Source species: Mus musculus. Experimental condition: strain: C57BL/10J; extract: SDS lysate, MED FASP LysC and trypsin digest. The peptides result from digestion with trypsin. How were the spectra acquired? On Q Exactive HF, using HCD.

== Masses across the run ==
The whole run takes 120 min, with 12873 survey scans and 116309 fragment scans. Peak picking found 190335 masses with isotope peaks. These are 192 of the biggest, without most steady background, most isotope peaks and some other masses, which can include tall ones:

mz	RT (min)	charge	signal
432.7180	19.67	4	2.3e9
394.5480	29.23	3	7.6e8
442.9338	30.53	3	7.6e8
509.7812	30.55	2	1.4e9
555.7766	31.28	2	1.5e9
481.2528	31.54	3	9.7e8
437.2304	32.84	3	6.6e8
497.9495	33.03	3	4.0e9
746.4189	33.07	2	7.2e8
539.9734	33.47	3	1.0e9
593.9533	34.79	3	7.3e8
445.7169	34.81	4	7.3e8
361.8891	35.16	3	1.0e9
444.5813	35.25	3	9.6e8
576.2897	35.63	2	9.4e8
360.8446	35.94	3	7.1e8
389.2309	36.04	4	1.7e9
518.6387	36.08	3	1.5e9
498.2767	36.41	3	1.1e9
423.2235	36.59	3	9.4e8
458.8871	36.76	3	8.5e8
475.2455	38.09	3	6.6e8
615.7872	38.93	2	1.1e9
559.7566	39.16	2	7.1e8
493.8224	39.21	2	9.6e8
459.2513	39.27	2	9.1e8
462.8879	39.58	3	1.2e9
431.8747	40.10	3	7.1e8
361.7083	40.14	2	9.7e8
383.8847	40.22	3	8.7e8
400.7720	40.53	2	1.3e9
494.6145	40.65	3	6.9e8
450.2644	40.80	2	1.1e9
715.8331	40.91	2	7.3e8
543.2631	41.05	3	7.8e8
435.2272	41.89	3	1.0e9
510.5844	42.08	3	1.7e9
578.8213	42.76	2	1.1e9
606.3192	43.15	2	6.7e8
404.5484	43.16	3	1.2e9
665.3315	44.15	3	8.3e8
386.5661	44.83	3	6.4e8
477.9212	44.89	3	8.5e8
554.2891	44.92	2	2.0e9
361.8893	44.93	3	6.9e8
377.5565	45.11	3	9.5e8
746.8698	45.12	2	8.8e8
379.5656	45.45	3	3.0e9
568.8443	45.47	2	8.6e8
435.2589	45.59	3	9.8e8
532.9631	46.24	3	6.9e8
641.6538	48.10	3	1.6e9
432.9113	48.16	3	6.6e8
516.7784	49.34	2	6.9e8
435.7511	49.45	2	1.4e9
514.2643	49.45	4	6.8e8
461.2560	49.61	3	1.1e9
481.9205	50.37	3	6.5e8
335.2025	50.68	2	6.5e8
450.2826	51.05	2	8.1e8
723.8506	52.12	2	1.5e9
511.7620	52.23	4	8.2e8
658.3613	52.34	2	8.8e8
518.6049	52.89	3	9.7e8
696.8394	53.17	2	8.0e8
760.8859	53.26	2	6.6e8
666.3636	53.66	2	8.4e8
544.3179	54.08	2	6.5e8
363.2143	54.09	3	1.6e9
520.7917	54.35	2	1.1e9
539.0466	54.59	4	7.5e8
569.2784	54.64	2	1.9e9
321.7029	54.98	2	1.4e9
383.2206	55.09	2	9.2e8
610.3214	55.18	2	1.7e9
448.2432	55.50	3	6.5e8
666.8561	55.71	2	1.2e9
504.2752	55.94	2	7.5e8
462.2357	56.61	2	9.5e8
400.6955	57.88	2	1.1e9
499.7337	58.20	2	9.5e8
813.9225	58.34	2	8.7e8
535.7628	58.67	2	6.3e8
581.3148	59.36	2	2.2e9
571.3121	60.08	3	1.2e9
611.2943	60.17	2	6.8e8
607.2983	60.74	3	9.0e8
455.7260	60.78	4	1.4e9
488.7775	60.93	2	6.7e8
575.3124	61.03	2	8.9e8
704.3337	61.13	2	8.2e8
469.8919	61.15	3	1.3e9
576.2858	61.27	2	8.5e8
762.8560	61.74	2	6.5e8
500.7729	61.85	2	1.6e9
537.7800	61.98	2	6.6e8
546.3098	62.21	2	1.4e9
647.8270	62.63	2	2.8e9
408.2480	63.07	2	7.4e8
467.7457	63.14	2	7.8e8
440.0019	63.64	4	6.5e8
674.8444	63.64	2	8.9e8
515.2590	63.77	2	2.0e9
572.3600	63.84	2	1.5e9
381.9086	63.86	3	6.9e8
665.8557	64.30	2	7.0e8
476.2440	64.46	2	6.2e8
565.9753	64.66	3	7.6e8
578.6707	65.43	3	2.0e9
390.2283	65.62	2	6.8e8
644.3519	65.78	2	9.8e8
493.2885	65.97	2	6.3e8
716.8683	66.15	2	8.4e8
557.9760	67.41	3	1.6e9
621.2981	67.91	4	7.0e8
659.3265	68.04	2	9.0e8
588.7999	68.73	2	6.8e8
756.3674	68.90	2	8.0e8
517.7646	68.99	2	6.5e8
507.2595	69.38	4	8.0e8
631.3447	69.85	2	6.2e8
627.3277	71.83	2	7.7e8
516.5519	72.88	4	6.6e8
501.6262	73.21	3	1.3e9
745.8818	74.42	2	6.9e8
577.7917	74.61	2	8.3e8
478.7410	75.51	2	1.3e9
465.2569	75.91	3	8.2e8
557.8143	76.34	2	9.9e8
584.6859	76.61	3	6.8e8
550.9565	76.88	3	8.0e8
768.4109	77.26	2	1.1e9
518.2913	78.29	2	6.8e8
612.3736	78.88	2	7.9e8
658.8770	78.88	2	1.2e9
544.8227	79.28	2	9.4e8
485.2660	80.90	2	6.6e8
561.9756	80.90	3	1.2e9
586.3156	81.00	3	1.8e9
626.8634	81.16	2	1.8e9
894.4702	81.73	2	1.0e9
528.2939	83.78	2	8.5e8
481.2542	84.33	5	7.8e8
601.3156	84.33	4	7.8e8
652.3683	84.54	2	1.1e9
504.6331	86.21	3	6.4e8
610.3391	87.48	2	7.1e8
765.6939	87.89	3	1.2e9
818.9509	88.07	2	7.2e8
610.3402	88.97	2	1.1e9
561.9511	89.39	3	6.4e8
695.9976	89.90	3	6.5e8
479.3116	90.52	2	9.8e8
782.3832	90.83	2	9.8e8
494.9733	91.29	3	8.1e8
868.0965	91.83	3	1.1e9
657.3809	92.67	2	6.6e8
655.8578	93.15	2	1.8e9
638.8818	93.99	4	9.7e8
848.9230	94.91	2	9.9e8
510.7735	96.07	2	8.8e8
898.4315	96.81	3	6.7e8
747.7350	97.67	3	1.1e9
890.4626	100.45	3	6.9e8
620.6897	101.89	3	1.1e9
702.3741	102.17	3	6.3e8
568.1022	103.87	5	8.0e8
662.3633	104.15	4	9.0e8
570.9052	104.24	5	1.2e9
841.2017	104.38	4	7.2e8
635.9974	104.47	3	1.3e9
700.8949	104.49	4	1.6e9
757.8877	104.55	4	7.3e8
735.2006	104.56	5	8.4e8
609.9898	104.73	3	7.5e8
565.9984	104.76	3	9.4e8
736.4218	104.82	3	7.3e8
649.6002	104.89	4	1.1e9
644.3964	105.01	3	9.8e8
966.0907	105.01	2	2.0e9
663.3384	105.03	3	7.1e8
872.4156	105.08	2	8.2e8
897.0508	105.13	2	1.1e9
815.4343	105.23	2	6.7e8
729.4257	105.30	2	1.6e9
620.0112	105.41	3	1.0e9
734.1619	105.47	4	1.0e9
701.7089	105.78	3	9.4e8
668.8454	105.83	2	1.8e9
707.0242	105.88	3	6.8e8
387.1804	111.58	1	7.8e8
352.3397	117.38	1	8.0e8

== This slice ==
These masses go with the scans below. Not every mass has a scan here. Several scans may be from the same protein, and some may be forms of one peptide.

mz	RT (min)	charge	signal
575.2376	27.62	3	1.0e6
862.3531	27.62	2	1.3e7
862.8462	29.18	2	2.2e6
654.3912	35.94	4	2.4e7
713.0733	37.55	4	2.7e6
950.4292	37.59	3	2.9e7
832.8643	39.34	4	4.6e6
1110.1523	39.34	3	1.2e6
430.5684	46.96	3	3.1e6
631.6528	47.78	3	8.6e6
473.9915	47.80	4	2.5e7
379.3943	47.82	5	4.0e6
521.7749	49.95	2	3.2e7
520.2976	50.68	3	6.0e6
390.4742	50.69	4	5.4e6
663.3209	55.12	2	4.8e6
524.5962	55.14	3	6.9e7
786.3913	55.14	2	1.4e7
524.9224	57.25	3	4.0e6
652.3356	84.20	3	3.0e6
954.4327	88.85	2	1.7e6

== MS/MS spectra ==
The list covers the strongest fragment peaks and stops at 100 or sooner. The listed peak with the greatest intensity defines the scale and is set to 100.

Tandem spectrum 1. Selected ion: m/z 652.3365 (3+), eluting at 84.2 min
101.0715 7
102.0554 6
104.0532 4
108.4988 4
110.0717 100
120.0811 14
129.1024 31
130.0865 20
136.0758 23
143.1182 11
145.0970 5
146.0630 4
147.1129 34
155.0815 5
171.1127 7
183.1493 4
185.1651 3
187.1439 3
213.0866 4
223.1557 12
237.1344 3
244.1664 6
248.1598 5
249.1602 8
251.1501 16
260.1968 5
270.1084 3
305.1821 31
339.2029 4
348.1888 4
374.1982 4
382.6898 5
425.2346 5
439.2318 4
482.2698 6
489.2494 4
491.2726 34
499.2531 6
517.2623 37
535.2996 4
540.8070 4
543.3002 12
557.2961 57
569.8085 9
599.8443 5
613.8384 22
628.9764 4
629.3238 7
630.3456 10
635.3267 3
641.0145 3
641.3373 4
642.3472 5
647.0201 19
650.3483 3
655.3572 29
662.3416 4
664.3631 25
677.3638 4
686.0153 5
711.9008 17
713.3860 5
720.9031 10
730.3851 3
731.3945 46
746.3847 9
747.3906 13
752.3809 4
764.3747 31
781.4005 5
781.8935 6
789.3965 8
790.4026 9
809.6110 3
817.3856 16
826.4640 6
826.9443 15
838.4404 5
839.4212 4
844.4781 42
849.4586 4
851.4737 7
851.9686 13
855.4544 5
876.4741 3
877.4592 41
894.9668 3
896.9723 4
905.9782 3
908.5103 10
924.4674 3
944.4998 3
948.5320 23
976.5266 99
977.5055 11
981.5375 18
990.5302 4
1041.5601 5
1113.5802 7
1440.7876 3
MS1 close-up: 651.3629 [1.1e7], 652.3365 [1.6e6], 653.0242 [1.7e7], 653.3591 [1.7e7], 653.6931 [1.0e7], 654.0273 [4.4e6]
Identified fragments: y1+ +K 147.1129, y2+ +L 260.1968, y3++ +L 187.1439, y10+ 944.4998, y11+ +P 1041.5601, y12++ +P 569.8085, y17++ 826.9443, b7+ 817.3856, y1-H2O+ 129.1024, y1-NH3+ 130.0865, a1+ 146.0630, a7+ 789.3965, Imm-E 102.0554, Imm-M 104.0532
Candidate sequences:
1. [Acetyl]-METVRSAPPGDGAAEALLK: probable, 90%
Further peaks fit a co-eluting peptide: FPRYAEIVHLTLPDGTK, charge 3, m/z 653.02; its peaks: y2+ 248.1598, y3+ 305.1821, y5+ 517.2623, y6+ 630.3456, b5+ 635.3267, y7+ 731.3945, b6+ 764.3747, y8+ 844.4781, b7+ 877.4592, b8+ 976.5266, y9+ 981.5375, b9+ 1113.5802

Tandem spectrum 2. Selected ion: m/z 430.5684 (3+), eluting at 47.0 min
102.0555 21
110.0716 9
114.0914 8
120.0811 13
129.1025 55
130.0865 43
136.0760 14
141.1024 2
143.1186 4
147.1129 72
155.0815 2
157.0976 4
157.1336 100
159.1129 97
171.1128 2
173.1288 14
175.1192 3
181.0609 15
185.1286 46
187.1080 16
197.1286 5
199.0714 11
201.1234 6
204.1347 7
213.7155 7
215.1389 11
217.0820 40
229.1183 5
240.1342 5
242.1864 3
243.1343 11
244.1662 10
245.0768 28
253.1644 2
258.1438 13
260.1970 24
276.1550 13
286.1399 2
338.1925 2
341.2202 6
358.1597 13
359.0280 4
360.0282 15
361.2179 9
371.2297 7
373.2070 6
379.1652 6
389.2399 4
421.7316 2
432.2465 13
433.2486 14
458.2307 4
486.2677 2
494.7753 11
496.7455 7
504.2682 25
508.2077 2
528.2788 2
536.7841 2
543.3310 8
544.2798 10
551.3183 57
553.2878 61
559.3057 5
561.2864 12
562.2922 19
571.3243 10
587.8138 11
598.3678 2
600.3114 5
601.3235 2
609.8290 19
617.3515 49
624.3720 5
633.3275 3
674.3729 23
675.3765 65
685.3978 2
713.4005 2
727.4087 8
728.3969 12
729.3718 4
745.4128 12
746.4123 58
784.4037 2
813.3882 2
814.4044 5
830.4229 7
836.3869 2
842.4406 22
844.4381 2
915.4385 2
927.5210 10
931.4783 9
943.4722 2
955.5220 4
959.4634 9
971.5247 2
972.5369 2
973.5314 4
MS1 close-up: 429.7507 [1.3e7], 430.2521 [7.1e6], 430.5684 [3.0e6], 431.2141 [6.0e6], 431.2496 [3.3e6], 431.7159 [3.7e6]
Identified fragments: y1+ +K 147.1129, y2+ +E 276.1550, y3+ +C 379.1652, y4+ +E 508.2077, y7+ +LSQ 836.3869, y8++ +R 496.7455, y9++ +L 553.2878, y10++ +L 609.8290, b2+ +AL 185.1286, y1-H2O+ 129.1025, y1-NH3+ 130.0865, y2-H2O+ 258.1438, y9-H2O++ 544.2798, a2+ 157.1336, Imm-E 102.0555
Candidate sequences:
1. ALLRLSQECEK: confident, 99%

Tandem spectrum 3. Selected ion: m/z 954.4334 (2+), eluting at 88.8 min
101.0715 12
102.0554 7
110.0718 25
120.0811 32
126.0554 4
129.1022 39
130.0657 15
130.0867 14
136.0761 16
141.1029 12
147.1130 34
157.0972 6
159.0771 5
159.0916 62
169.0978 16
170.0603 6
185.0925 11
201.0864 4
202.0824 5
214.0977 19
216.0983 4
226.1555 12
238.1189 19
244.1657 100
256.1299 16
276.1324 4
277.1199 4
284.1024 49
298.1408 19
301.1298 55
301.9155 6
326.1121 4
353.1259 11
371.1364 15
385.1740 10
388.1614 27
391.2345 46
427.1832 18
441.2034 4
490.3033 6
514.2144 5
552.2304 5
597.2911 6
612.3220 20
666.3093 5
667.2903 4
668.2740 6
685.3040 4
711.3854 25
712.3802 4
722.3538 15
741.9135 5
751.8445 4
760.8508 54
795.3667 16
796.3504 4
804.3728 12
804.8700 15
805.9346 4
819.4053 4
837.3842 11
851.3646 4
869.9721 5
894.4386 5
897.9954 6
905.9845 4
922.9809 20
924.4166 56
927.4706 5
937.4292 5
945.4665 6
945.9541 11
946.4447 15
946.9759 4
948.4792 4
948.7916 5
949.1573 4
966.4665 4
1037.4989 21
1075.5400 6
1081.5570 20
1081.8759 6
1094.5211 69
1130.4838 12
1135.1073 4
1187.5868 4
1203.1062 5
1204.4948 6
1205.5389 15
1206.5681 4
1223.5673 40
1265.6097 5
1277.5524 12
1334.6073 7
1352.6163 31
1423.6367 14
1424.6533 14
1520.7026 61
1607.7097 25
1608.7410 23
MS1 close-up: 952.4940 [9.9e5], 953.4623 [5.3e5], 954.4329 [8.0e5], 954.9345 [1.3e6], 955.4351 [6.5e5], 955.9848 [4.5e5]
Identified fragments: y1+ +K 147.1130, y2+ +P 244.1657, y3+ +F 391.2345, y4+ +V 490.3033, y6+ +CE 722.3538, y7+ +D 837.3842, y8+ +S 924.4166, y9+ +L 1037.4989, y10+ +G 1094.5211, y11+ +E 1223.5673, y12+ +E 1352.6163, y13+ +A 1423.6367, y14+ +P 1520.7026, y14++ 760.8508, y15+ +S 1607.7097, y15++ 804.3728, b2+ +WN 301.1298, b3+ +S 388.1614, b6+ +PAE 685.3040, y1-H2O+ 129.1022, y1-NH3+ 130.0867, y2-H2O+ 226.1555, y11-H2O+ 1205.5389, y12-H2O+ 1334.6073, y14-H2O++ 751.8445, y15-H2O++ 795.3667, b2-NH3+ 284.1024, b3-NH3+ 371.1364, b6-H2O+ 667.2903, b6-NH3+ 668.2740, int(PA-CO) 141.1029, int(SP-CO) 157.0972, int(PA) 169.0978, int(SP) 185.0925, int(AE) 201.0864, int(NS) 202.0824, int(SPA-H2O) 238.1189, int(SPA) 256.1299, int(PAE) 298.1408, int(SPAE) 385.1740, int(PAEE) 427.1832, int(PAEEGL) 597.2911, Imm-E 102.0554, Imm-F 120.0811, Imm-W 159.0916, y15++ 13C 804.8700
Candidate sequences:
1. WNSPAEEGLSDCEVFPK: confident, 99%

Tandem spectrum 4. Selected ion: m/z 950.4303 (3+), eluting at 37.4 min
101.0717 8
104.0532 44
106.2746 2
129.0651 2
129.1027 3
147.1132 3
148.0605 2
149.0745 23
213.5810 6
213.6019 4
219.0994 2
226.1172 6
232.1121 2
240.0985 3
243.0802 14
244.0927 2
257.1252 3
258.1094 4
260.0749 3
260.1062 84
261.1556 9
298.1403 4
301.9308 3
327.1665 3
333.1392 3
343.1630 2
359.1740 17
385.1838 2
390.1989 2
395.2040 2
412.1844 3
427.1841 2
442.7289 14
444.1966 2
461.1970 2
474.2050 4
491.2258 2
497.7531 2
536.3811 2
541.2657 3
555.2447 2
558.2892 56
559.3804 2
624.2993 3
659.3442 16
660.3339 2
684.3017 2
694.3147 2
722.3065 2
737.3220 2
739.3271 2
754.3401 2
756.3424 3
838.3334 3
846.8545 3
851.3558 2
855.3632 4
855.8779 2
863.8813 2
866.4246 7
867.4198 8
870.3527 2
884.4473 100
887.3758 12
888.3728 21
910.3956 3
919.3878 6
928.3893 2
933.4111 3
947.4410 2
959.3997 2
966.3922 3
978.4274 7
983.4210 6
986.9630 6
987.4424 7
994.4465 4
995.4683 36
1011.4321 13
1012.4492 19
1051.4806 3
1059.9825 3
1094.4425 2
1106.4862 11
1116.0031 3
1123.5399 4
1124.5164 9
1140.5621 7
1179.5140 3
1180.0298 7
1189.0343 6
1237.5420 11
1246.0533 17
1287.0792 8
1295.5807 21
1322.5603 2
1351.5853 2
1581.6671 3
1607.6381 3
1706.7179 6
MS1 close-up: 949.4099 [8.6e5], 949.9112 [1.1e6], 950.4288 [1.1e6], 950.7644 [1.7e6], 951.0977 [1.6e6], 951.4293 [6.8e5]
Identified fragments: y1+ +K 147.1132, y2+ +N 261.1556, y3+ +E 390.1989, y5+ +PA 558.2892, y6+ +T 659.3442, y8+ +PQ 884.4473, y8++ 442.7289, y10+ +QQ 1140.5621, y17++ 995.4683, y18++ +E 1059.9825, y19++ +E 1124.5164, y21++ +DQ 1246.0533, y22++ +V 1295.5807, b2+ +MQ 260.1062, b3+ +V 359.1740, b4+ +D 474.2050, b9+ 1094.4425, b13+ 1581.6671, b14++ +Q 855.3632, b15++ +Q 919.3878, b16++ +Q 983.4210, y1-H2O+ 129.1027, y5-NH3+ 541.2657, y8-H2O+ 866.4246, y8-NH3+ 867.4198, y9-H2O++ 497.7531, y10-NH3+ 1123.5399, y17-NH3++ 986.9630, y18-NH3++ 1051.4806, y19-NH3++ 1116.0031, y20-H2O++ 1179.5140, y20-NH3++ 1180.0298, y21-NH3++ 1237.5420, y22-NH3++ 1287.0792, b2-NH3+ 243.0802, b14-NH3++ 846.8545, b15-H2O++ 910.3956, a2+ 232.1121, int(QP) 226.1172, int(QE-H2O) 240.0985, int(DQ) 244.0927, int(QQ) 257.1252, int(QE) 258.1094, int(PAE) 298.1403, int(PQT) 327.1665, int(QVD) 343.1630, int(QQQ) 385.1838, int(PAEN) 412.1844, int(PQTPAE) 624.2993, int(PHTEEQ) 722.3065, Imm-Q 101.0717, Imm-M 104.0532
Candidate sequences:
1. MQVDQEEPHTEEQQQQPQTPAENK: confident, 99%

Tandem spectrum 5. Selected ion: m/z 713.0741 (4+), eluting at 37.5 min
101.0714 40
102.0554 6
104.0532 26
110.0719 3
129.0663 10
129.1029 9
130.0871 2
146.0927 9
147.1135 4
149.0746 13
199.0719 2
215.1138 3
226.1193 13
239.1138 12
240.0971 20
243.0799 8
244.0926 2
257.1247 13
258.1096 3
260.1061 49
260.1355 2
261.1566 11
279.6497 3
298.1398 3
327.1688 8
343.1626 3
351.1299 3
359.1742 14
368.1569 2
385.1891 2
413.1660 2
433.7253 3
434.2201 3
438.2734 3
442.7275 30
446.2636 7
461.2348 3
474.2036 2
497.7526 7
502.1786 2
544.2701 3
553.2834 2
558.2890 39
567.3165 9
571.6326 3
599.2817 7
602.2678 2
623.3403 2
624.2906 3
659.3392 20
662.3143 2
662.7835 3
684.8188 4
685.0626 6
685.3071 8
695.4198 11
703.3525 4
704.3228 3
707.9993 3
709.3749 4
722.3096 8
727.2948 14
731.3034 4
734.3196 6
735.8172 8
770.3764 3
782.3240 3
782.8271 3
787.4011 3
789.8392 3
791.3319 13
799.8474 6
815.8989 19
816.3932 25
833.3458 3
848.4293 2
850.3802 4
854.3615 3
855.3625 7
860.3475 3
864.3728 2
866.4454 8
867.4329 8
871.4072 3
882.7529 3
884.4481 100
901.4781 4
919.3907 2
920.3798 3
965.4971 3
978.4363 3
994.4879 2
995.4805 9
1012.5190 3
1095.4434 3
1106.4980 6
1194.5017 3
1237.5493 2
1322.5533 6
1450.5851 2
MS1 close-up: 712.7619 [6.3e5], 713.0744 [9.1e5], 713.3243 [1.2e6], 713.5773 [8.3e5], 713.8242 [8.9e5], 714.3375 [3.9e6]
Same neutral mass as scan 4, in a different charge state and at about the same time. The peaks in common include that scan's b15++, y1+, y2+, y5+, y6+, y8+, y8++ and y17++.
Identified fragments: y1+ +K 147.1135, y2+ +N 261.1566, y4+ +AE 461.2348, y5+ +P 558.2890, y5++ 279.6497, y6+ +T 659.3392, y7+ +Q 787.4011, y8+ +P 884.4481, y8++ 442.7275, y9+ +Q 1012.5190, y17++ 995.4805, b2+ +MQ 260.1061, b3+ +V 359.1742, b4+ +D 474.2036, b5+ +Q 602.2678, b6+ +E 731.3034, b7+ +E 860.3475, b11++ 662.7835, b12++ +E 727.2948, b13++ +Q 791.3319, b14++ +Q 855.3625, b15++ +Q 919.3907, y1-H2O+ 129.1029, y1-NH3+ 130.0871, y7-NH3+ 770.3764, y7-H2O++ 385.1891, y8-H2O+ 866.4454, y8-NH3+ 867.4329, y8-H2O++ 433.7253, y8-NH3++ 434.2201, y9-H2O+ 994.4879, y9-H2O++ 497.7526, y21-NH3++ 1237.5493, b2-NH3+ 243.0799, b13-H2O++ 782.3240, b13-NH3++ 782.8271, int(QP) 226.1193, int(HT) 239.1138, int(QE-H2O) 240.0971, int(DQ) 244.0926, int(QQ) 257.1247, int(QE) 258.1096, int(PAE) 298.1398, int(PQT) 327.1688, int(QVD) 343.1626, int(HTE) 368.1569, int(DQEE) 502.1786, int(PHTEEQ) 722.3096, Imm-Q 101.0714, Imm-E 102.0554, Imm-M 104.0532, Imm-H 110.0719
Candidate sequences:
1. MQVDQEEPHTEEQQQQPQTPAENK: confident, 99%

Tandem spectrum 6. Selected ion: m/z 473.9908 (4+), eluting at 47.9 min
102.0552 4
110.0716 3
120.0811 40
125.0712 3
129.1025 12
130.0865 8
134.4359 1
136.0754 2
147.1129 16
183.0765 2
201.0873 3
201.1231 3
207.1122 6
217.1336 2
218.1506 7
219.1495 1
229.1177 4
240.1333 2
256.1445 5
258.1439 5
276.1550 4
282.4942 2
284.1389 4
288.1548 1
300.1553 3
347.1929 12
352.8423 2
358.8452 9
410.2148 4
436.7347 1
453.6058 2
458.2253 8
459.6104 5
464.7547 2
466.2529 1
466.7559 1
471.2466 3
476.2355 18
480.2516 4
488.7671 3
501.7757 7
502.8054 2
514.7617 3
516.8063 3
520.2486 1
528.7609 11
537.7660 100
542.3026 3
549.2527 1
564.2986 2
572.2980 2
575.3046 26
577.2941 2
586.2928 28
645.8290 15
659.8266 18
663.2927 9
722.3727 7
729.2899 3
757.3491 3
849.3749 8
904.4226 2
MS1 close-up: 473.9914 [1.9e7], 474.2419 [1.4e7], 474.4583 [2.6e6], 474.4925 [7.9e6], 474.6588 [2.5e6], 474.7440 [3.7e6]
Identified fragments: y1+ +K 147.1129, y2+ +E 276.1550, y3+ +A 347.1929, y4+ +E 476.2355, y5+ +V 575.3046, y5++ 288.1548, y6+ +F 722.3727, y7++ +P 410.2148, b7++ 436.7347, b8++ +S 480.2516, b9++ +D 537.7660, b9+++ 358.8452, b10++ +P 586.2928, b11++ +F 659.8266, y1-H2O+ 129.1025, y1-NH3+ 130.0865, y2-H2O+ 258.1439, y4-H2O+ 458.2253, b8-H2O++ 471.2466, b9-H2O++ 528.7609, int(EA-H2O) 183.0765, int(EA) 201.0873, int(VE-CO) 201.1231, int(VE) 229.1177, int(VEA) 300.1553, Imm-E 102.0552, Imm-H 110.0716, Imm-F 120.0811
Candidate sequences:
1. RFHGRAFSDPFVEAEK: confident, 99%

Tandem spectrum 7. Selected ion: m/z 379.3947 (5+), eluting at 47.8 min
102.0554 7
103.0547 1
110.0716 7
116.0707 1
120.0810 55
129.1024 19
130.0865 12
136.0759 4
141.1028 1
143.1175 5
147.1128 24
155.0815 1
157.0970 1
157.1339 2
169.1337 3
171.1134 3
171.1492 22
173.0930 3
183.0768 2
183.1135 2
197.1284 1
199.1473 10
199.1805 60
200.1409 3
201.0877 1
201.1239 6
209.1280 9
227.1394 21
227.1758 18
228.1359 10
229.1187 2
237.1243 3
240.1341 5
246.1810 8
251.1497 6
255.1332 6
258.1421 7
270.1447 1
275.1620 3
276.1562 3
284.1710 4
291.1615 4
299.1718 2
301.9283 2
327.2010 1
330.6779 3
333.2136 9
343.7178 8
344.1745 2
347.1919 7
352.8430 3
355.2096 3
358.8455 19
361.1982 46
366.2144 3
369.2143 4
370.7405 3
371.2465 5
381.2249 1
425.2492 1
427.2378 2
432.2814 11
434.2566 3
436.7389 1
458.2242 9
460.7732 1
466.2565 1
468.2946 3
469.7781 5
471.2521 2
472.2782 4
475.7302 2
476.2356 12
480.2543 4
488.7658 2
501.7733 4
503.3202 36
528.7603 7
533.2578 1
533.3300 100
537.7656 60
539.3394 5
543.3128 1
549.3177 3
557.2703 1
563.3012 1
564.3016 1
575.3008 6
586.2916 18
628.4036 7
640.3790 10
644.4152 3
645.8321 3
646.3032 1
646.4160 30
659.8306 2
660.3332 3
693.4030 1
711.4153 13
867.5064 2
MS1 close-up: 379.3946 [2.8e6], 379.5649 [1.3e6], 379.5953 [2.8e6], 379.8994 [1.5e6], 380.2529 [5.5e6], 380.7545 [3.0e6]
Same neutral mass as scan 6, at another charge and at about the same time. Shared peaks include that scan's b9+++, b10++, b11++, y1+, y2+, y3+, y4+ and y5+.
Identified fragments: y1+ +K 147.1128, y2+ +E 276.1562, y3+ +A 347.1919, y4+ +E 476.2356, y5+ +V 575.3008, b7++ 436.7389, b8++ +S 480.2543, b9++ +D 537.7656, b9+++ 358.8455, b10++ +P 586.2916, b11++ +F 659.8306, y1-H2O+ 129.1024, y1-NH3+ 130.0865, y2-H2O+ 258.1421, y4-H2O+ 458.2242, b8-H2O++ 471.2521, b9-H2O++ 528.7603, Imm-E 102.0554, Imm-H 110.0716, Imm-F 120.0810, b11++ 13C 660.3332
Candidate sequences:
1. RFHGRAFSDPFVEAEK: confident, 99%

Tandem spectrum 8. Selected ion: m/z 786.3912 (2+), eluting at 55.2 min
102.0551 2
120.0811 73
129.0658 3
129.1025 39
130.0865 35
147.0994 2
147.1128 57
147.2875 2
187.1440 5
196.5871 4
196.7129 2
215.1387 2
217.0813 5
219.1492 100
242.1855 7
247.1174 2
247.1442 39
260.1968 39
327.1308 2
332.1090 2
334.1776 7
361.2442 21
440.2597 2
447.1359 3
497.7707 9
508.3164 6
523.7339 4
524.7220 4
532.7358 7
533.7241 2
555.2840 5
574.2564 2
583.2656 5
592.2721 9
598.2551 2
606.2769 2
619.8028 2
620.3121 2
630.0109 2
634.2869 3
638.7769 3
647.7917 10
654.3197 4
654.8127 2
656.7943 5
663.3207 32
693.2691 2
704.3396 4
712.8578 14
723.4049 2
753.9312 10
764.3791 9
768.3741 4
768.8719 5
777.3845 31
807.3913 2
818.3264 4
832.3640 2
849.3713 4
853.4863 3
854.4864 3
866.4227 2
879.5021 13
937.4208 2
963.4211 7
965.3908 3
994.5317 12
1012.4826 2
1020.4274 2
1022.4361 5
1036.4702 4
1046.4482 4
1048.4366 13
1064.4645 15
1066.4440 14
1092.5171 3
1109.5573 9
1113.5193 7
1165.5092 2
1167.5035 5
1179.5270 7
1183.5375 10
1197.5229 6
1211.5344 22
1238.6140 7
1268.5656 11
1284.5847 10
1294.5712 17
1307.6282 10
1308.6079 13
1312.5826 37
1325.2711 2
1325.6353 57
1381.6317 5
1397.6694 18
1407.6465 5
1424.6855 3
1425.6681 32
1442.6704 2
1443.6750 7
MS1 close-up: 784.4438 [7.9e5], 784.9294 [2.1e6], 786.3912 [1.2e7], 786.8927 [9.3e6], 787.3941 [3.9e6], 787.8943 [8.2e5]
Identified fragments: y1+ +K 147.1128, y2+ +L 260.1968, y3+ +T 361.2442, y4+ +F 508.3164, y6+ +NT 723.4049, y7+ +R 879.5021, y7++ 440.2597, y8+ +D 994.5317, y8++ 497.7707, y9+ +D 1109.5573, y9++ 555.2840, y10+ +E 1238.6140, y10++ 619.8028, y11+ +S 1325.6353, y11++ 663.3207, y12++ +V 712.8578, b2+ +FV 247.1442, b3+ +S 334.1776, b6+ +EDD 693.2691, b7+ +R 849.3713, b8+ +N 963.4211, b9+ +T 1064.4645, b9++ 532.7358, b10+ +F 1211.5344, b10++ 606.2769, b11+ +T 1312.5826, b11++ 656.7943, b12+ +L 1425.6681, y1-H2O+ 129.1025, y1-NH3+ 130.0865, y2-H2O+ 242.1855, y11-H2O+ 1307.6282, y11-NH3+ 1308.6079, y11-H2O++ 654.3197, y11-NH3++ 654.8127, b9-H2O+ 1046.4482, b9-H2O++ 523.7339, b11-H2O+ 1294.5712, b11-H2O++ 647.7917, b12-H2O+ 1407.6465, b12-H2O++ 704.3396, a2+ 219.1492, a9+ 1036.4702, a10+ 1183.5375, a11+ 1284.5847, a12+ 1397.6694, precursor-H2O++ 777.3845, int(TL-CO) 187.1440, int(TL) 215.1387, int(SE) 217.0813, int(SED) 332.1090, int(SEDD) 447.1359, Imm-E 102.0551, Imm-F 120.0811
Candidate sequences:
1. FVSEDDRNTFTLK: confident, 99%

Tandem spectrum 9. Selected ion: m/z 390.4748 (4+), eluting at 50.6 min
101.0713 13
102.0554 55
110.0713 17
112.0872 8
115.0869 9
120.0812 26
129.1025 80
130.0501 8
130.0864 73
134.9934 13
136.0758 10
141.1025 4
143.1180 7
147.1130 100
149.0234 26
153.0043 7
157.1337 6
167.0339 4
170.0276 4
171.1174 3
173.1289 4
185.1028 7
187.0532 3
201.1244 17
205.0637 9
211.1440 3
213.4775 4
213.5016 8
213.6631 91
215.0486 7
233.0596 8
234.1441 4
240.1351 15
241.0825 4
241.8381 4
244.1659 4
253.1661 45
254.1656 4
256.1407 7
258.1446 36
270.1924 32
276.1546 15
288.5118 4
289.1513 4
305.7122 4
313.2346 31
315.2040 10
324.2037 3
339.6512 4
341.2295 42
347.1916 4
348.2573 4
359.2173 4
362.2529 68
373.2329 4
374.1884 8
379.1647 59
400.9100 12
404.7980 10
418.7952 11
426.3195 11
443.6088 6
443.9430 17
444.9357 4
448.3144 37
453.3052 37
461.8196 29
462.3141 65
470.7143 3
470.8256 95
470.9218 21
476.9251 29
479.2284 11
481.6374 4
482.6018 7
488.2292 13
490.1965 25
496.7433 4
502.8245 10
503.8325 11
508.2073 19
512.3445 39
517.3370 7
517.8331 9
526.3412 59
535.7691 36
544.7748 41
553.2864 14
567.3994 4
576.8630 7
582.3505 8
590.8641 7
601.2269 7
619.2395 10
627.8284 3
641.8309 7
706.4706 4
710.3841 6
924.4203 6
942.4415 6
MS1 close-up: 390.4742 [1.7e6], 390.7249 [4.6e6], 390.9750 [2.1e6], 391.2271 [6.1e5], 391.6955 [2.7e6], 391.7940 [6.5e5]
Compared with scan 2, this peptide measures about 269.19 Da heavier. The peaks in common include scan 2's y1+, y2+, y3+, y4+, y8++ and y9++.
Identified fragments: y1+ +K 147.1130, y2+ +E 276.1546, y3+ +C 379.1647, y4+ +E 508.2073, y8++ 496.7433, y9++ +L 553.2864, y12+++ +RAL 482.6018, b2+ +IR 270.1924, b3+ +A 341.2295, b3++ 171.1174, b5+ +LL 567.3994, b6++ +R 362.2529, b6+++ 241.8381, b7++ +L 418.7952, b8++ +S 462.3141, b9++ +Q 526.3412, b10++ +E 590.8641, y1-H2O+ 129.1025, y1-NH3+ 130.0864, y2-H2O+ 258.1446, y4-H2O+ 490.1965, y5-NH3+ 619.2395, y8-NH3++ 488.2292, y9-NH3++ 544.7748, b2-NH3+ 253.1661, b3-NH3+ 324.2037, b6-NH3+ 706.4706, b8-H2O++ 453.3052, b9-H2O++ 517.3370, b10-NH3++ 582.3505, a3+ 313.2346, int(LS-CO) 173.1289, int(LS) 201.1244, int(EC-CO) 205.0637, int(EC-H2O) 215.0486, int(EC) 233.0596, Imm-Q 101.0713, Imm-E 102.0554, Imm-R-NH3 112.0872
Candidate sequences:
1. IRALLRLSQECEK: confident, 99%

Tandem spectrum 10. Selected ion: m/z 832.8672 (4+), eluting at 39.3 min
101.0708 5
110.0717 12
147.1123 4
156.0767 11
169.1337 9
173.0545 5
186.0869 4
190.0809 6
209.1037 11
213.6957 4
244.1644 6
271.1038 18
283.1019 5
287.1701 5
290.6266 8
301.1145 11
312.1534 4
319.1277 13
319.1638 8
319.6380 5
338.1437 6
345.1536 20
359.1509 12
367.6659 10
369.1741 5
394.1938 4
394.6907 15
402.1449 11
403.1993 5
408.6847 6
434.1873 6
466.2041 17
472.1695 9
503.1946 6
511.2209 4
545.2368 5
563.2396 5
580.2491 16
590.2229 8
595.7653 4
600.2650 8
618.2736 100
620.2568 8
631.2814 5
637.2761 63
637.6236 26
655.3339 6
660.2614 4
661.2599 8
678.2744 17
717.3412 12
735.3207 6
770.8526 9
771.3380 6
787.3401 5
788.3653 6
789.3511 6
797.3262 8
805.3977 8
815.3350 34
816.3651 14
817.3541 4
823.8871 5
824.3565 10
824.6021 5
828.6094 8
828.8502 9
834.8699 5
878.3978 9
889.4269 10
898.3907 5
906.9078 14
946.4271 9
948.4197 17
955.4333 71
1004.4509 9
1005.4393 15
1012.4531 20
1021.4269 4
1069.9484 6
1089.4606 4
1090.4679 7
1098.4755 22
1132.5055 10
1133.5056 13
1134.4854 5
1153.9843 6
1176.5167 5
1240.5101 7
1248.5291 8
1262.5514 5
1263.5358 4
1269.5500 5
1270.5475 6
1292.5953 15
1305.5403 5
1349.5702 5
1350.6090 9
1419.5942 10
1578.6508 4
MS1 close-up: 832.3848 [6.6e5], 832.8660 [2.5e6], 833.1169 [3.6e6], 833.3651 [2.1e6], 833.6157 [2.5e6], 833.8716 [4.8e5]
Identified fragments: y1+ +K 147.1123, y3+ +GD 319.1638, y4+ +D 434.1873, y6+ +PS 618.2736, y7+ +V 717.3412, y8+ +A 788.3653, y8++ 394.6907, y9+ +T 889.4269, y10+ +D 1004.4509, y12+ +GA 1132.5055, y13+ +H 1269.5500, y15++ +AE 735.3207, y16++ +A 770.8526, y17++ +Q 834.8699, y18++ +S 878.3978, y19++ +G 906.9078, y20++ +P 955.4333, y21++ +N 1012.4531, y22++ +D 1069.9484, y23++ +G 1098.4755, y26++ +DGQ 1248.5291, b2+ +HA 209.1037, b3+ +E 338.1437, b4+ +Q 466.2041, b5+ +N 580.2491, b5++ 290.6266, b6+ +G 637.2761, b7++ +P 367.6659, b9+ +VD 948.4197, b10+ +G 1005.4393, b11+ +Q 1133.5056, b12++ +G 595.7653, b13+ +D 1305.5403, b14+ +N 1419.5942, b16++ +PG 787.3401, y6-H2O+ 600.2650, y8-NH3+ 771.3380, y19-NH3++ 898.3907, y20-H2O++ 946.4271, y23-H2O++ 1089.4606, b7-NH3++ 359.1509, b8-NH3+ 816.3651, b8-NH3++ 408.6847, b21-H2O++ 1021.4269, b22-NH3++ 1090.4679, b24-H2O++ 1153.9843, precursor-NH3++++ 828.6094, int(DG) 173.0545, int(GQ) 186.0869, int(DGQ) 301.1145, int(PVD) 312.1534, int(GPVD) 369.1741, int(PSDGD) 472.1695, Imm-Q 101.0708, Imm-H 110.0717, y13+ 13C 1270.5475
Candidate sequences:
1. HAEQNGPVDGQGDNPGSQAAEHGADTAVPSDGDK: confident, 99%

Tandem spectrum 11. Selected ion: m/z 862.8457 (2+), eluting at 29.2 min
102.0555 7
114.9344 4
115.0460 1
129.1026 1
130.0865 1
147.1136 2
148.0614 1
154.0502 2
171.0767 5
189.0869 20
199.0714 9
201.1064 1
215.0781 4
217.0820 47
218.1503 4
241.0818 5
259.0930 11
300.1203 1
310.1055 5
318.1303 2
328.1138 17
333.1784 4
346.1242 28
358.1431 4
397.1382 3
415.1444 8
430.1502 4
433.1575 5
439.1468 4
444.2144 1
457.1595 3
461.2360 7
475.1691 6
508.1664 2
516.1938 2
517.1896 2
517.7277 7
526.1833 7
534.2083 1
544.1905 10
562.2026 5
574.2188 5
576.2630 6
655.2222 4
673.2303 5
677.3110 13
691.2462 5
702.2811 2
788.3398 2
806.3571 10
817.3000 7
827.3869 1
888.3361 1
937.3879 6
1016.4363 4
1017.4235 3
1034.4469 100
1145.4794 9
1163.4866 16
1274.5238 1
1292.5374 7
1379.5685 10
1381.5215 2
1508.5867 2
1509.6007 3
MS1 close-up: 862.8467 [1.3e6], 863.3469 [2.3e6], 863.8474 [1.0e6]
Identified fragments: y1+ +K 147.1136, y2+ +A 218.1503, y3+ +N[Deamidated] 333.1784, y4+ +Q 461.2360, y5+ +D 576.2630, y6+ +T 677.3110, y7+ +E 806.3571, y8+ +M 937.3879, y9+ +P 1034.4469, y9++ 517.7277, y10+ +E 1163.4866, y11+ +E 1292.5374, y12+ +S 1379.5685, y13+ +E 1508.5867, b2+ +SE 217.0820, b3+ +E 346.1242, b4+ +S 433.1575, b5+ +E 562.2026, b6+ +E 691.2462, y1-H2O+ 129.1026, y1-NH3+ 130.0865, y4-NH3+ 444.2144, y7-H2O+ 788.3398, y9-H2O+ 1016.4363, y9-NH3+ 1017.4235, y10-H2O+ 1145.4794, y11-H2O+ 1274.5238, b2-H2O+ 199.0714, b3-H2O+ 328.1138, b4-H2O+ 415.1444, b5-H2O+ 544.1905, b6-H2O+ 673.2303, a2+ 189.0869, a3+ 318.1303, a5+ 534.2083, int(EE-H2O) 241.0818, int(EE) 259.0930, int(EPM) 358.1431, int(EESE) 475.1691, int(PMETD) 574.2188, int(PMETDQ) 702.2811, Imm-E 102.0555, y13+ 13C 1509.6007
Candidate sequences:
1. SEESEEPMETDQN[Deamidated]AK: confident, 99%

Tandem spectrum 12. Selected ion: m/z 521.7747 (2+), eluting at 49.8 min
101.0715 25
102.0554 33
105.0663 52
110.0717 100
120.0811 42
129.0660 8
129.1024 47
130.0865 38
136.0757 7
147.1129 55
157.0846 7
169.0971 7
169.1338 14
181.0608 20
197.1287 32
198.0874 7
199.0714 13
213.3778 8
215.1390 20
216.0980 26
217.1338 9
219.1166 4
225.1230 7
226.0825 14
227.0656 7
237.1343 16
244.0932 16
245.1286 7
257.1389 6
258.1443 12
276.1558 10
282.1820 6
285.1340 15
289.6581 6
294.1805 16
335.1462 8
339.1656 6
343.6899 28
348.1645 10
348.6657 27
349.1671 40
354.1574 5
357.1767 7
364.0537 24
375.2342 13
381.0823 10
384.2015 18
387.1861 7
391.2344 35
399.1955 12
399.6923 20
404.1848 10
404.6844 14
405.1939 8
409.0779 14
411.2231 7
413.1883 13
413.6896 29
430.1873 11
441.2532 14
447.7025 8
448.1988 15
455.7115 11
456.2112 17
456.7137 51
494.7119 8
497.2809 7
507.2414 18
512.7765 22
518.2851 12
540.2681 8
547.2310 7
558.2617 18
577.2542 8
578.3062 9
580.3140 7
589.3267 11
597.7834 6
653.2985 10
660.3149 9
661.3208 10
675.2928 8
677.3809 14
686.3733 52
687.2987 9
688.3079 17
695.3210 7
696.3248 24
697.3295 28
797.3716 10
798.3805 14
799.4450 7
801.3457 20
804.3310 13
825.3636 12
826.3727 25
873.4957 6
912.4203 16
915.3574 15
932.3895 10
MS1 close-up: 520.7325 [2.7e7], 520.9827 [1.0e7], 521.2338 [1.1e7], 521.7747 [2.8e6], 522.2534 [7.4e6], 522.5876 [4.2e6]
Identified fragments: y1+ +K 147.1129, y2+ +E 276.1558, y3+ +E 405.1939, y4+ +L 518.2851, y6+ +PA 686.3733, y6++ 343.6899, b2+ +QD 244.0932, b3+ +L 357.1767, y1-H2O+ 129.1024, y1-NH3+ 130.0865, y2-H2O+ 258.1443, y3-H2O+ 387.1861, b2-H2O+ 226.0825, b2-NH3+ 227.0656, b3-H2O+ 339.1656, a1+ 101.0715, a2+ 216.0980, int(LPA) 282.1820, int(PALE) 411.2231, int(PALEE) 540.2681, Imm-E 102.0554
Candidate sequences:
1. QDLPALEEK: confident, 99%

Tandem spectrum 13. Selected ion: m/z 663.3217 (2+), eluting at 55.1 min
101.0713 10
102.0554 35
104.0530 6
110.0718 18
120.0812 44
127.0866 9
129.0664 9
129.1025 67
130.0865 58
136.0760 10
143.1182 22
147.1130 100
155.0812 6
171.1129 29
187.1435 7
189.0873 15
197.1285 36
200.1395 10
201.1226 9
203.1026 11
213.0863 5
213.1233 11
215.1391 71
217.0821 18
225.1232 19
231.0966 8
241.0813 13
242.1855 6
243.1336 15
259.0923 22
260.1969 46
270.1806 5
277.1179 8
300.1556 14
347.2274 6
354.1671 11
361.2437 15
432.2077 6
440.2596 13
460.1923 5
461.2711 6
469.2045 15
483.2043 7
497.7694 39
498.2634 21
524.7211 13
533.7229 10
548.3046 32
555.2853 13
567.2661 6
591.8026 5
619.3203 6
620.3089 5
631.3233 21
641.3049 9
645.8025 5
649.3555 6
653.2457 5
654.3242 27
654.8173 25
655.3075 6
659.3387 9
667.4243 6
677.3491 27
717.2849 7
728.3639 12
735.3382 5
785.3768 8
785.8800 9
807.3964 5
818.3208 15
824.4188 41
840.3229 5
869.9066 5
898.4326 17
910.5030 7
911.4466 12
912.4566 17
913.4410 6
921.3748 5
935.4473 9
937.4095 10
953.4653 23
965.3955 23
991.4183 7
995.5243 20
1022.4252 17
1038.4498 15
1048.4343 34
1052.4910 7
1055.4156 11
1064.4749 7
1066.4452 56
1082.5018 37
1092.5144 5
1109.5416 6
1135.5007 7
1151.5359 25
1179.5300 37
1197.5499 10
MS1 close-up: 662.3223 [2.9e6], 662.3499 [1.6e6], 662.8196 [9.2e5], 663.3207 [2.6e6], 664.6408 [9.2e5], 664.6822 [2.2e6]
Compared with scan 8, this peptide measures about 246.14 Da lighter. The two peak together, so the shorter may have broken off the longer in the ion source. The peaks in common include that scan's y1+, y2+, y3+, y7++, y8++, y9+ and y9++. Moved by the same mass, divided by the ion's charge: that scan's b8+ to 717.2849 (b6+ here), b9+ to 818.3208 (b7+ here), b10+ to 965.3955 (b8+ here), b10++ to 483.2043 (b8++ here), b11+ to 1066.4452 (b9+ here).
Identified fragments: y1+ +K 147.1130, y2+ +L 260.1969, y3+ +T 361.2437, y7++ 440.2596, y8++ +D 497.7694, y9+ +D 1109.5416, y9++ 555.2853, b2+ +SE 217.0821, b6+ 717.2849, b7+ +T 818.3208, b8+ +F 965.3955, b8++ 483.2043, b9+ +T 1066.4452, b9++ 533.7229, b10+ +L 1179.5300, y1-H2O+ 129.1025, y1-NH3+ 130.0865, y2-H2O+ 242.1855, y9-NH3+ 1092.5144, b9-H2O+ 1048.4343, b9-H2O++ 524.7211, a2+ 189.0873, a9+ 1038.4498, a10+ 1151.5359, precursor-H2O++ 654.3242, precursor-NH3++ 654.8173, Imm-E 102.0554, Imm-F 120.0812
Candidate sequences:
1. SEDDRNTFTLK: confident, 98%

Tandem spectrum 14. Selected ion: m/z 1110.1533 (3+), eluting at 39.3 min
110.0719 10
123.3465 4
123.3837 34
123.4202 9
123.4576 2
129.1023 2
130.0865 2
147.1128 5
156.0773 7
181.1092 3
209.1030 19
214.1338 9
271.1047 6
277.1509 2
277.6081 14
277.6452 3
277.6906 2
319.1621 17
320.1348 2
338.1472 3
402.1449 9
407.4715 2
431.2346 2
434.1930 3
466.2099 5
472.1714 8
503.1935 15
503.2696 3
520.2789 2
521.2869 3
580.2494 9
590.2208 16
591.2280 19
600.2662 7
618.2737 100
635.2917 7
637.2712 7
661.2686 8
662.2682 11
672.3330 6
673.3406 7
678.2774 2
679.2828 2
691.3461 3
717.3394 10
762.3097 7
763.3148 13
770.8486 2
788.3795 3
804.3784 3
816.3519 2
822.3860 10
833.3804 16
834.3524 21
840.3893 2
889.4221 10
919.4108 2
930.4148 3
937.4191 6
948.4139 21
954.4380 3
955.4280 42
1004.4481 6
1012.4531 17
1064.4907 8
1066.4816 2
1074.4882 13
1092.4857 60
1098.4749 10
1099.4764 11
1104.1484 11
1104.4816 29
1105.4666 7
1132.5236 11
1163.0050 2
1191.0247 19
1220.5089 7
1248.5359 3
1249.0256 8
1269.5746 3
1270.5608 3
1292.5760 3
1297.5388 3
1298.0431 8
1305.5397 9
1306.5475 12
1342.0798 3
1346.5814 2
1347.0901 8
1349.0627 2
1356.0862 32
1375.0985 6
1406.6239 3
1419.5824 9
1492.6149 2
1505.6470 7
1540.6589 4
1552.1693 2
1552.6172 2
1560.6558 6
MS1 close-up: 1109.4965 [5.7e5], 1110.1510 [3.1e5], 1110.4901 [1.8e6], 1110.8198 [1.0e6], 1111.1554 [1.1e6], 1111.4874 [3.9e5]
The same neutral mass as scan 10, in a different charge state and at about the same time. Recurring here: scan 10's y10+, y12+, y13+, y16++, y20++, y21++, y23++ and y26++.
Identified fragments: y1+ +K 147.1128, y3+ +GD 319.1621, y4+ +D 434.1930, y6+ +PS 618.2737, y7+ +V 717.3394, y8+ +A 788.3795, y9+ +T 889.4221, y10+ +D 1004.4481, y12+ +GA 1132.5236, y13+ +H 1269.5746, y13++ 635.2917, y16+ +AAE 1540.6589, y16++ 770.8486, y20++ 955.4280, y21++ +N 1012.4531, y23++ +GD 1098.4749, y25++ +GQ 1191.0247, y26++ +D 1248.5359, y27++ +V 1298.0431, y28++ +P 1346.5814, y29++ +G 1375.0985, y32++ +EQN 1560.6558, b2+ +HA 209.1030, b3+ +E 338.1472, b4+ +Q 466.2099, b5+ +N 580.2494, b6+ +G 637.2712, b8+ +PV 833.3804, b9+ +D 948.4139, b13+ 1305.5397, b14+ +N 1419.5824, b19++ 930.4148, b24++ 1163.0050, b25++ +D 1220.5089, b27++ +TA 1306.5475, b28++ +V 1356.0862, b31++ +PSD 1505.6470, y1-H2O+ 129.1023, y1-NH3+ 130.0865, y6-H2O+ 600.2662, y32-NH3++ 1552.1693, b3-H2O+ 320.1348, b8-NH3+ 816.3519, b27-H2O++ 1297.5388, b28-H2O++ 1347.0901, a2+ 181.1092, precursor-H2O+++ 1104.1484, precursor-NH3+++ 1104.4816, Imm-H 110.0719
Candidate sequences:
1. HAEQNGPVDGQGDNPGSQAAEHGADTAVPSDGDK: confident, 99%

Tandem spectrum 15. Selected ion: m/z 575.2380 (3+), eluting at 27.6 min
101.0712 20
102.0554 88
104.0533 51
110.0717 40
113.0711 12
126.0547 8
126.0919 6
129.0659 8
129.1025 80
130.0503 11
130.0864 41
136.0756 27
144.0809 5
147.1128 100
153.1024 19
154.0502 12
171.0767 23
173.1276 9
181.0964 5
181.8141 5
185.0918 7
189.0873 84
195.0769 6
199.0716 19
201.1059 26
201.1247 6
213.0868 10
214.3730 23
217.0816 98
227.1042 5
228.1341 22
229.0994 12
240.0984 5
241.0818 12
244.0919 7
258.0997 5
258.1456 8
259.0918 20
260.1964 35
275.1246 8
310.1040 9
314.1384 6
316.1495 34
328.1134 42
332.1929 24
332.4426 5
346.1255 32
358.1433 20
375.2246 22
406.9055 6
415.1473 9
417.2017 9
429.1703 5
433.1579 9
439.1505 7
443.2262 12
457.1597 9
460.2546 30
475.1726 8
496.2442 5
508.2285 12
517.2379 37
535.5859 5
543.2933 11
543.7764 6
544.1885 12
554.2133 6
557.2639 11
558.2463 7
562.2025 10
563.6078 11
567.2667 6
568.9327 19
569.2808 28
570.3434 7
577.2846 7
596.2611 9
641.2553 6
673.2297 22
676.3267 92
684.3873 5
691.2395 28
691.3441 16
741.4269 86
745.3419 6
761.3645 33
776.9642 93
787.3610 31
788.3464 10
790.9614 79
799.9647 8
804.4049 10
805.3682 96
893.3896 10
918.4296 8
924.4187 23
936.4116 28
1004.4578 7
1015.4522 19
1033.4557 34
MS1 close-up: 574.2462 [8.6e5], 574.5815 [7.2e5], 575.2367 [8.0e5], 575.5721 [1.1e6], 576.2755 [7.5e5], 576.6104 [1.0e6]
Compared with scan 11, the neutral mass is about 0.98 Da lighter. Recurring here: scan 11's b2+, b3+, b4+, b5+, b6+ and y1+. Moved by the same mass: that scan's y3+ to 332.1929, y4+ to 460.2546, y6+ to 676.3267, y7+ to 805.3682, y8+ to 936.4116.
Identified fragments: y1+ +K 147.1128, y3+ +NA 332.1929, y4+ +Q 460.2546, y6+ +TD 676.3267, y7+ +E 805.3682, y8+ +M 936.4116, y9+ +P 1033.4557, y9++ 517.2379, b2+ +SE 217.0816, b3+ +E 346.1255, b4+ +S 433.1579, b5+ +E 562.2025, b6+ +E 691.2395, y1-H2O+ 129.1025, y1-NH3+ 130.0864, y2-NH3+ 201.1247, y4-NH3+ 443.2262, y5-H2O+ 557.2639, y5-NH3+ 558.2463, y7-H2O+ 787.3610, y7-NH3+ 788.3464, y9-H2O+ 1015.4522, y9-H2O++ 508.2285, b2-H2O+ 199.0716, b3-H2O+ 328.1134, b4-H2O+ 415.1473, b5-H2O+ 544.1885, b6-H2O+ 673.2297, a2+ 189.0873, int(PM-CO) 201.1059, int(EP) 227.1042, int(PM) 229.0994, int(EE-H2O) 241.0818, int(DQ) 244.0919, int(EE) 259.0918, int(EPM) 358.1433, int(DQNA) 429.1703, Imm-Q 101.0712, Imm-E 102.0554, Imm-M 104.0533
Candidate sequences:
1. SEESEEPMETDQNAK: confident, 99%

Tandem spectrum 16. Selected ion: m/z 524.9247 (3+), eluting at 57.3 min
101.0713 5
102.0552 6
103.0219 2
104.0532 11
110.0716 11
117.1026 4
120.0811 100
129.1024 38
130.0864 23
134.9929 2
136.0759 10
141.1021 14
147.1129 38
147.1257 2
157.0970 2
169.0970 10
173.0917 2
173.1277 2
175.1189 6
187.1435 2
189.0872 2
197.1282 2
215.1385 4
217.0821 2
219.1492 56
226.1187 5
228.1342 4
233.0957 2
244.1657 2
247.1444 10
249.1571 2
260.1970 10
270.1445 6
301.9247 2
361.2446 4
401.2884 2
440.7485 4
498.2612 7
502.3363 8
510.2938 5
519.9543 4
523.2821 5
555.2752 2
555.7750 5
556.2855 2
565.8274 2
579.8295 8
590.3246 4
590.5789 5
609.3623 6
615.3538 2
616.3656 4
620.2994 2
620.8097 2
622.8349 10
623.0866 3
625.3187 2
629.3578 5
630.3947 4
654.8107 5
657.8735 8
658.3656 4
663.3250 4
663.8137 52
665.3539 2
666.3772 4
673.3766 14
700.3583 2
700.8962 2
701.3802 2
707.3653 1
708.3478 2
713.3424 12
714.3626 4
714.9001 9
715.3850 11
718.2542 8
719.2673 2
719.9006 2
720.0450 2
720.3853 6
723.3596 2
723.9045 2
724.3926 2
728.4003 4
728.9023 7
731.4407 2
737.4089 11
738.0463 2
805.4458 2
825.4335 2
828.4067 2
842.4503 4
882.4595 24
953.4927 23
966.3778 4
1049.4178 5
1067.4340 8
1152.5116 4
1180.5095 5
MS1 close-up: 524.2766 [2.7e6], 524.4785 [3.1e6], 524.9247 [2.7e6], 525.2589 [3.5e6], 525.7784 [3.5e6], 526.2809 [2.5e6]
Against scan 8, the neutral mass is about 0.98 Da heavier. The peaks in common include that scan's b2+, y1+, y2+ and y3+. Shifted by that mass, divided by the ion's charge: that scan's y6+ to 724.3926, y7++ to 440.7485, y8++ to 498.2612, y9++ to 555.7750, y10++ to 620.2994.
Identified fragments: y1+ +K 147.1129, y2+ +L 260.1970, y3+ +T 361.2446, y5+ +TF 609.3623, y6+ +N[Deamidated] 724.3926, y7++ +R 440.7485, y8++ +D 498.2612, y9++ +D 555.7750, y10++ +E 620.2994, y11++ +S 663.8137, y12++ +V 713.3424, b2+ +FV 247.1444, y1-H2O+ 129.1024, y1-NH3+ 130.0864, y6-NH3+ 707.3653, y11-H2O++ 654.8107, a2+ 219.1492, int(TL-CO) 187.1435, int(SE-CO) 189.0872, int(TL-H2O) 197.1282, int(TL) 215.1385, int(SE) 217.0821, Imm-E 102.0552, Imm-F 120.0811
Candidate sequences:
1. FVSEDDRN[Deamidated]TFTLK: confident, 99%

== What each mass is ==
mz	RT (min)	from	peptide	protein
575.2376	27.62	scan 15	SEESEEPMETDQNAK	Hspa4
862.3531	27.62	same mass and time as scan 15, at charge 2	SEESEEPMETDQNAK	Hspa4
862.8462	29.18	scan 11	SEESEEPMETDQN[Deamidated]AK	Hspa4
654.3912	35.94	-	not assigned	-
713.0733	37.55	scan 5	MQVDQEEPHTEEQQQQPQTPAENK	Hspa4
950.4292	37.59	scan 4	MQVDQEEPHTEEQQQQPQTPAENK	Hspa4
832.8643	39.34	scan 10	HAEQNGPVDGQGDNPGSQAAEHGADTAVPSDGDK	Hspa4
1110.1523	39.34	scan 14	HAEQNGPVDGQGDNPGSQAAEHGADTAVPSDGDK	Hspa4
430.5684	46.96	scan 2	ALLRLSQECEK	Hspa4
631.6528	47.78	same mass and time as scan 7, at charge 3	RFHGRAFSDPFVEAEK	Hspa4
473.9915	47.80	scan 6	RFHGRAFSDPFVEAEK	Hspa4
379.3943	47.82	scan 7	RFHGRAFSDPFVEAEK	Hspa4
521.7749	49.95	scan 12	QDLPALEEK	Hspa4
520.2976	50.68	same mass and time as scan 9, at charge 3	IRALLRLSQECEK	Hspa4
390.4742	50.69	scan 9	IRALLRLSQECEK	Hspa4
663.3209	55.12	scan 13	SEDDRNTFTLK	Hspa4
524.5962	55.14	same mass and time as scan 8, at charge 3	FVSEDDRNTFTLK	Hspa4
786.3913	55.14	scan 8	FVSEDDRNTFTLK	Hspa4
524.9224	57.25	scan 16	FVSEDDRN[Deamidated]TFTLK	Hspa4
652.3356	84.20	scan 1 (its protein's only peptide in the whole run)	[Acetyl]-METVRSAPPGDGAAEALLK	Fads6 (rests on one peptide)
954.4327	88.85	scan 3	WNSPAEEGLSDCEVFPK	Hspa4

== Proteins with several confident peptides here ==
- Scans 2, 3, 4, 5, 6, 7, 8, 9, 10, 11, 12, 13, 14, 15 and 16: 10 peptides of Heat shock 70 kDa protein 4 (Hspa4, Q61316). These scans cover residues 69-84, 186-194, 260-272, 406-422, 503-517, 522-545, 640-652 and 800-833 of its 841 residues.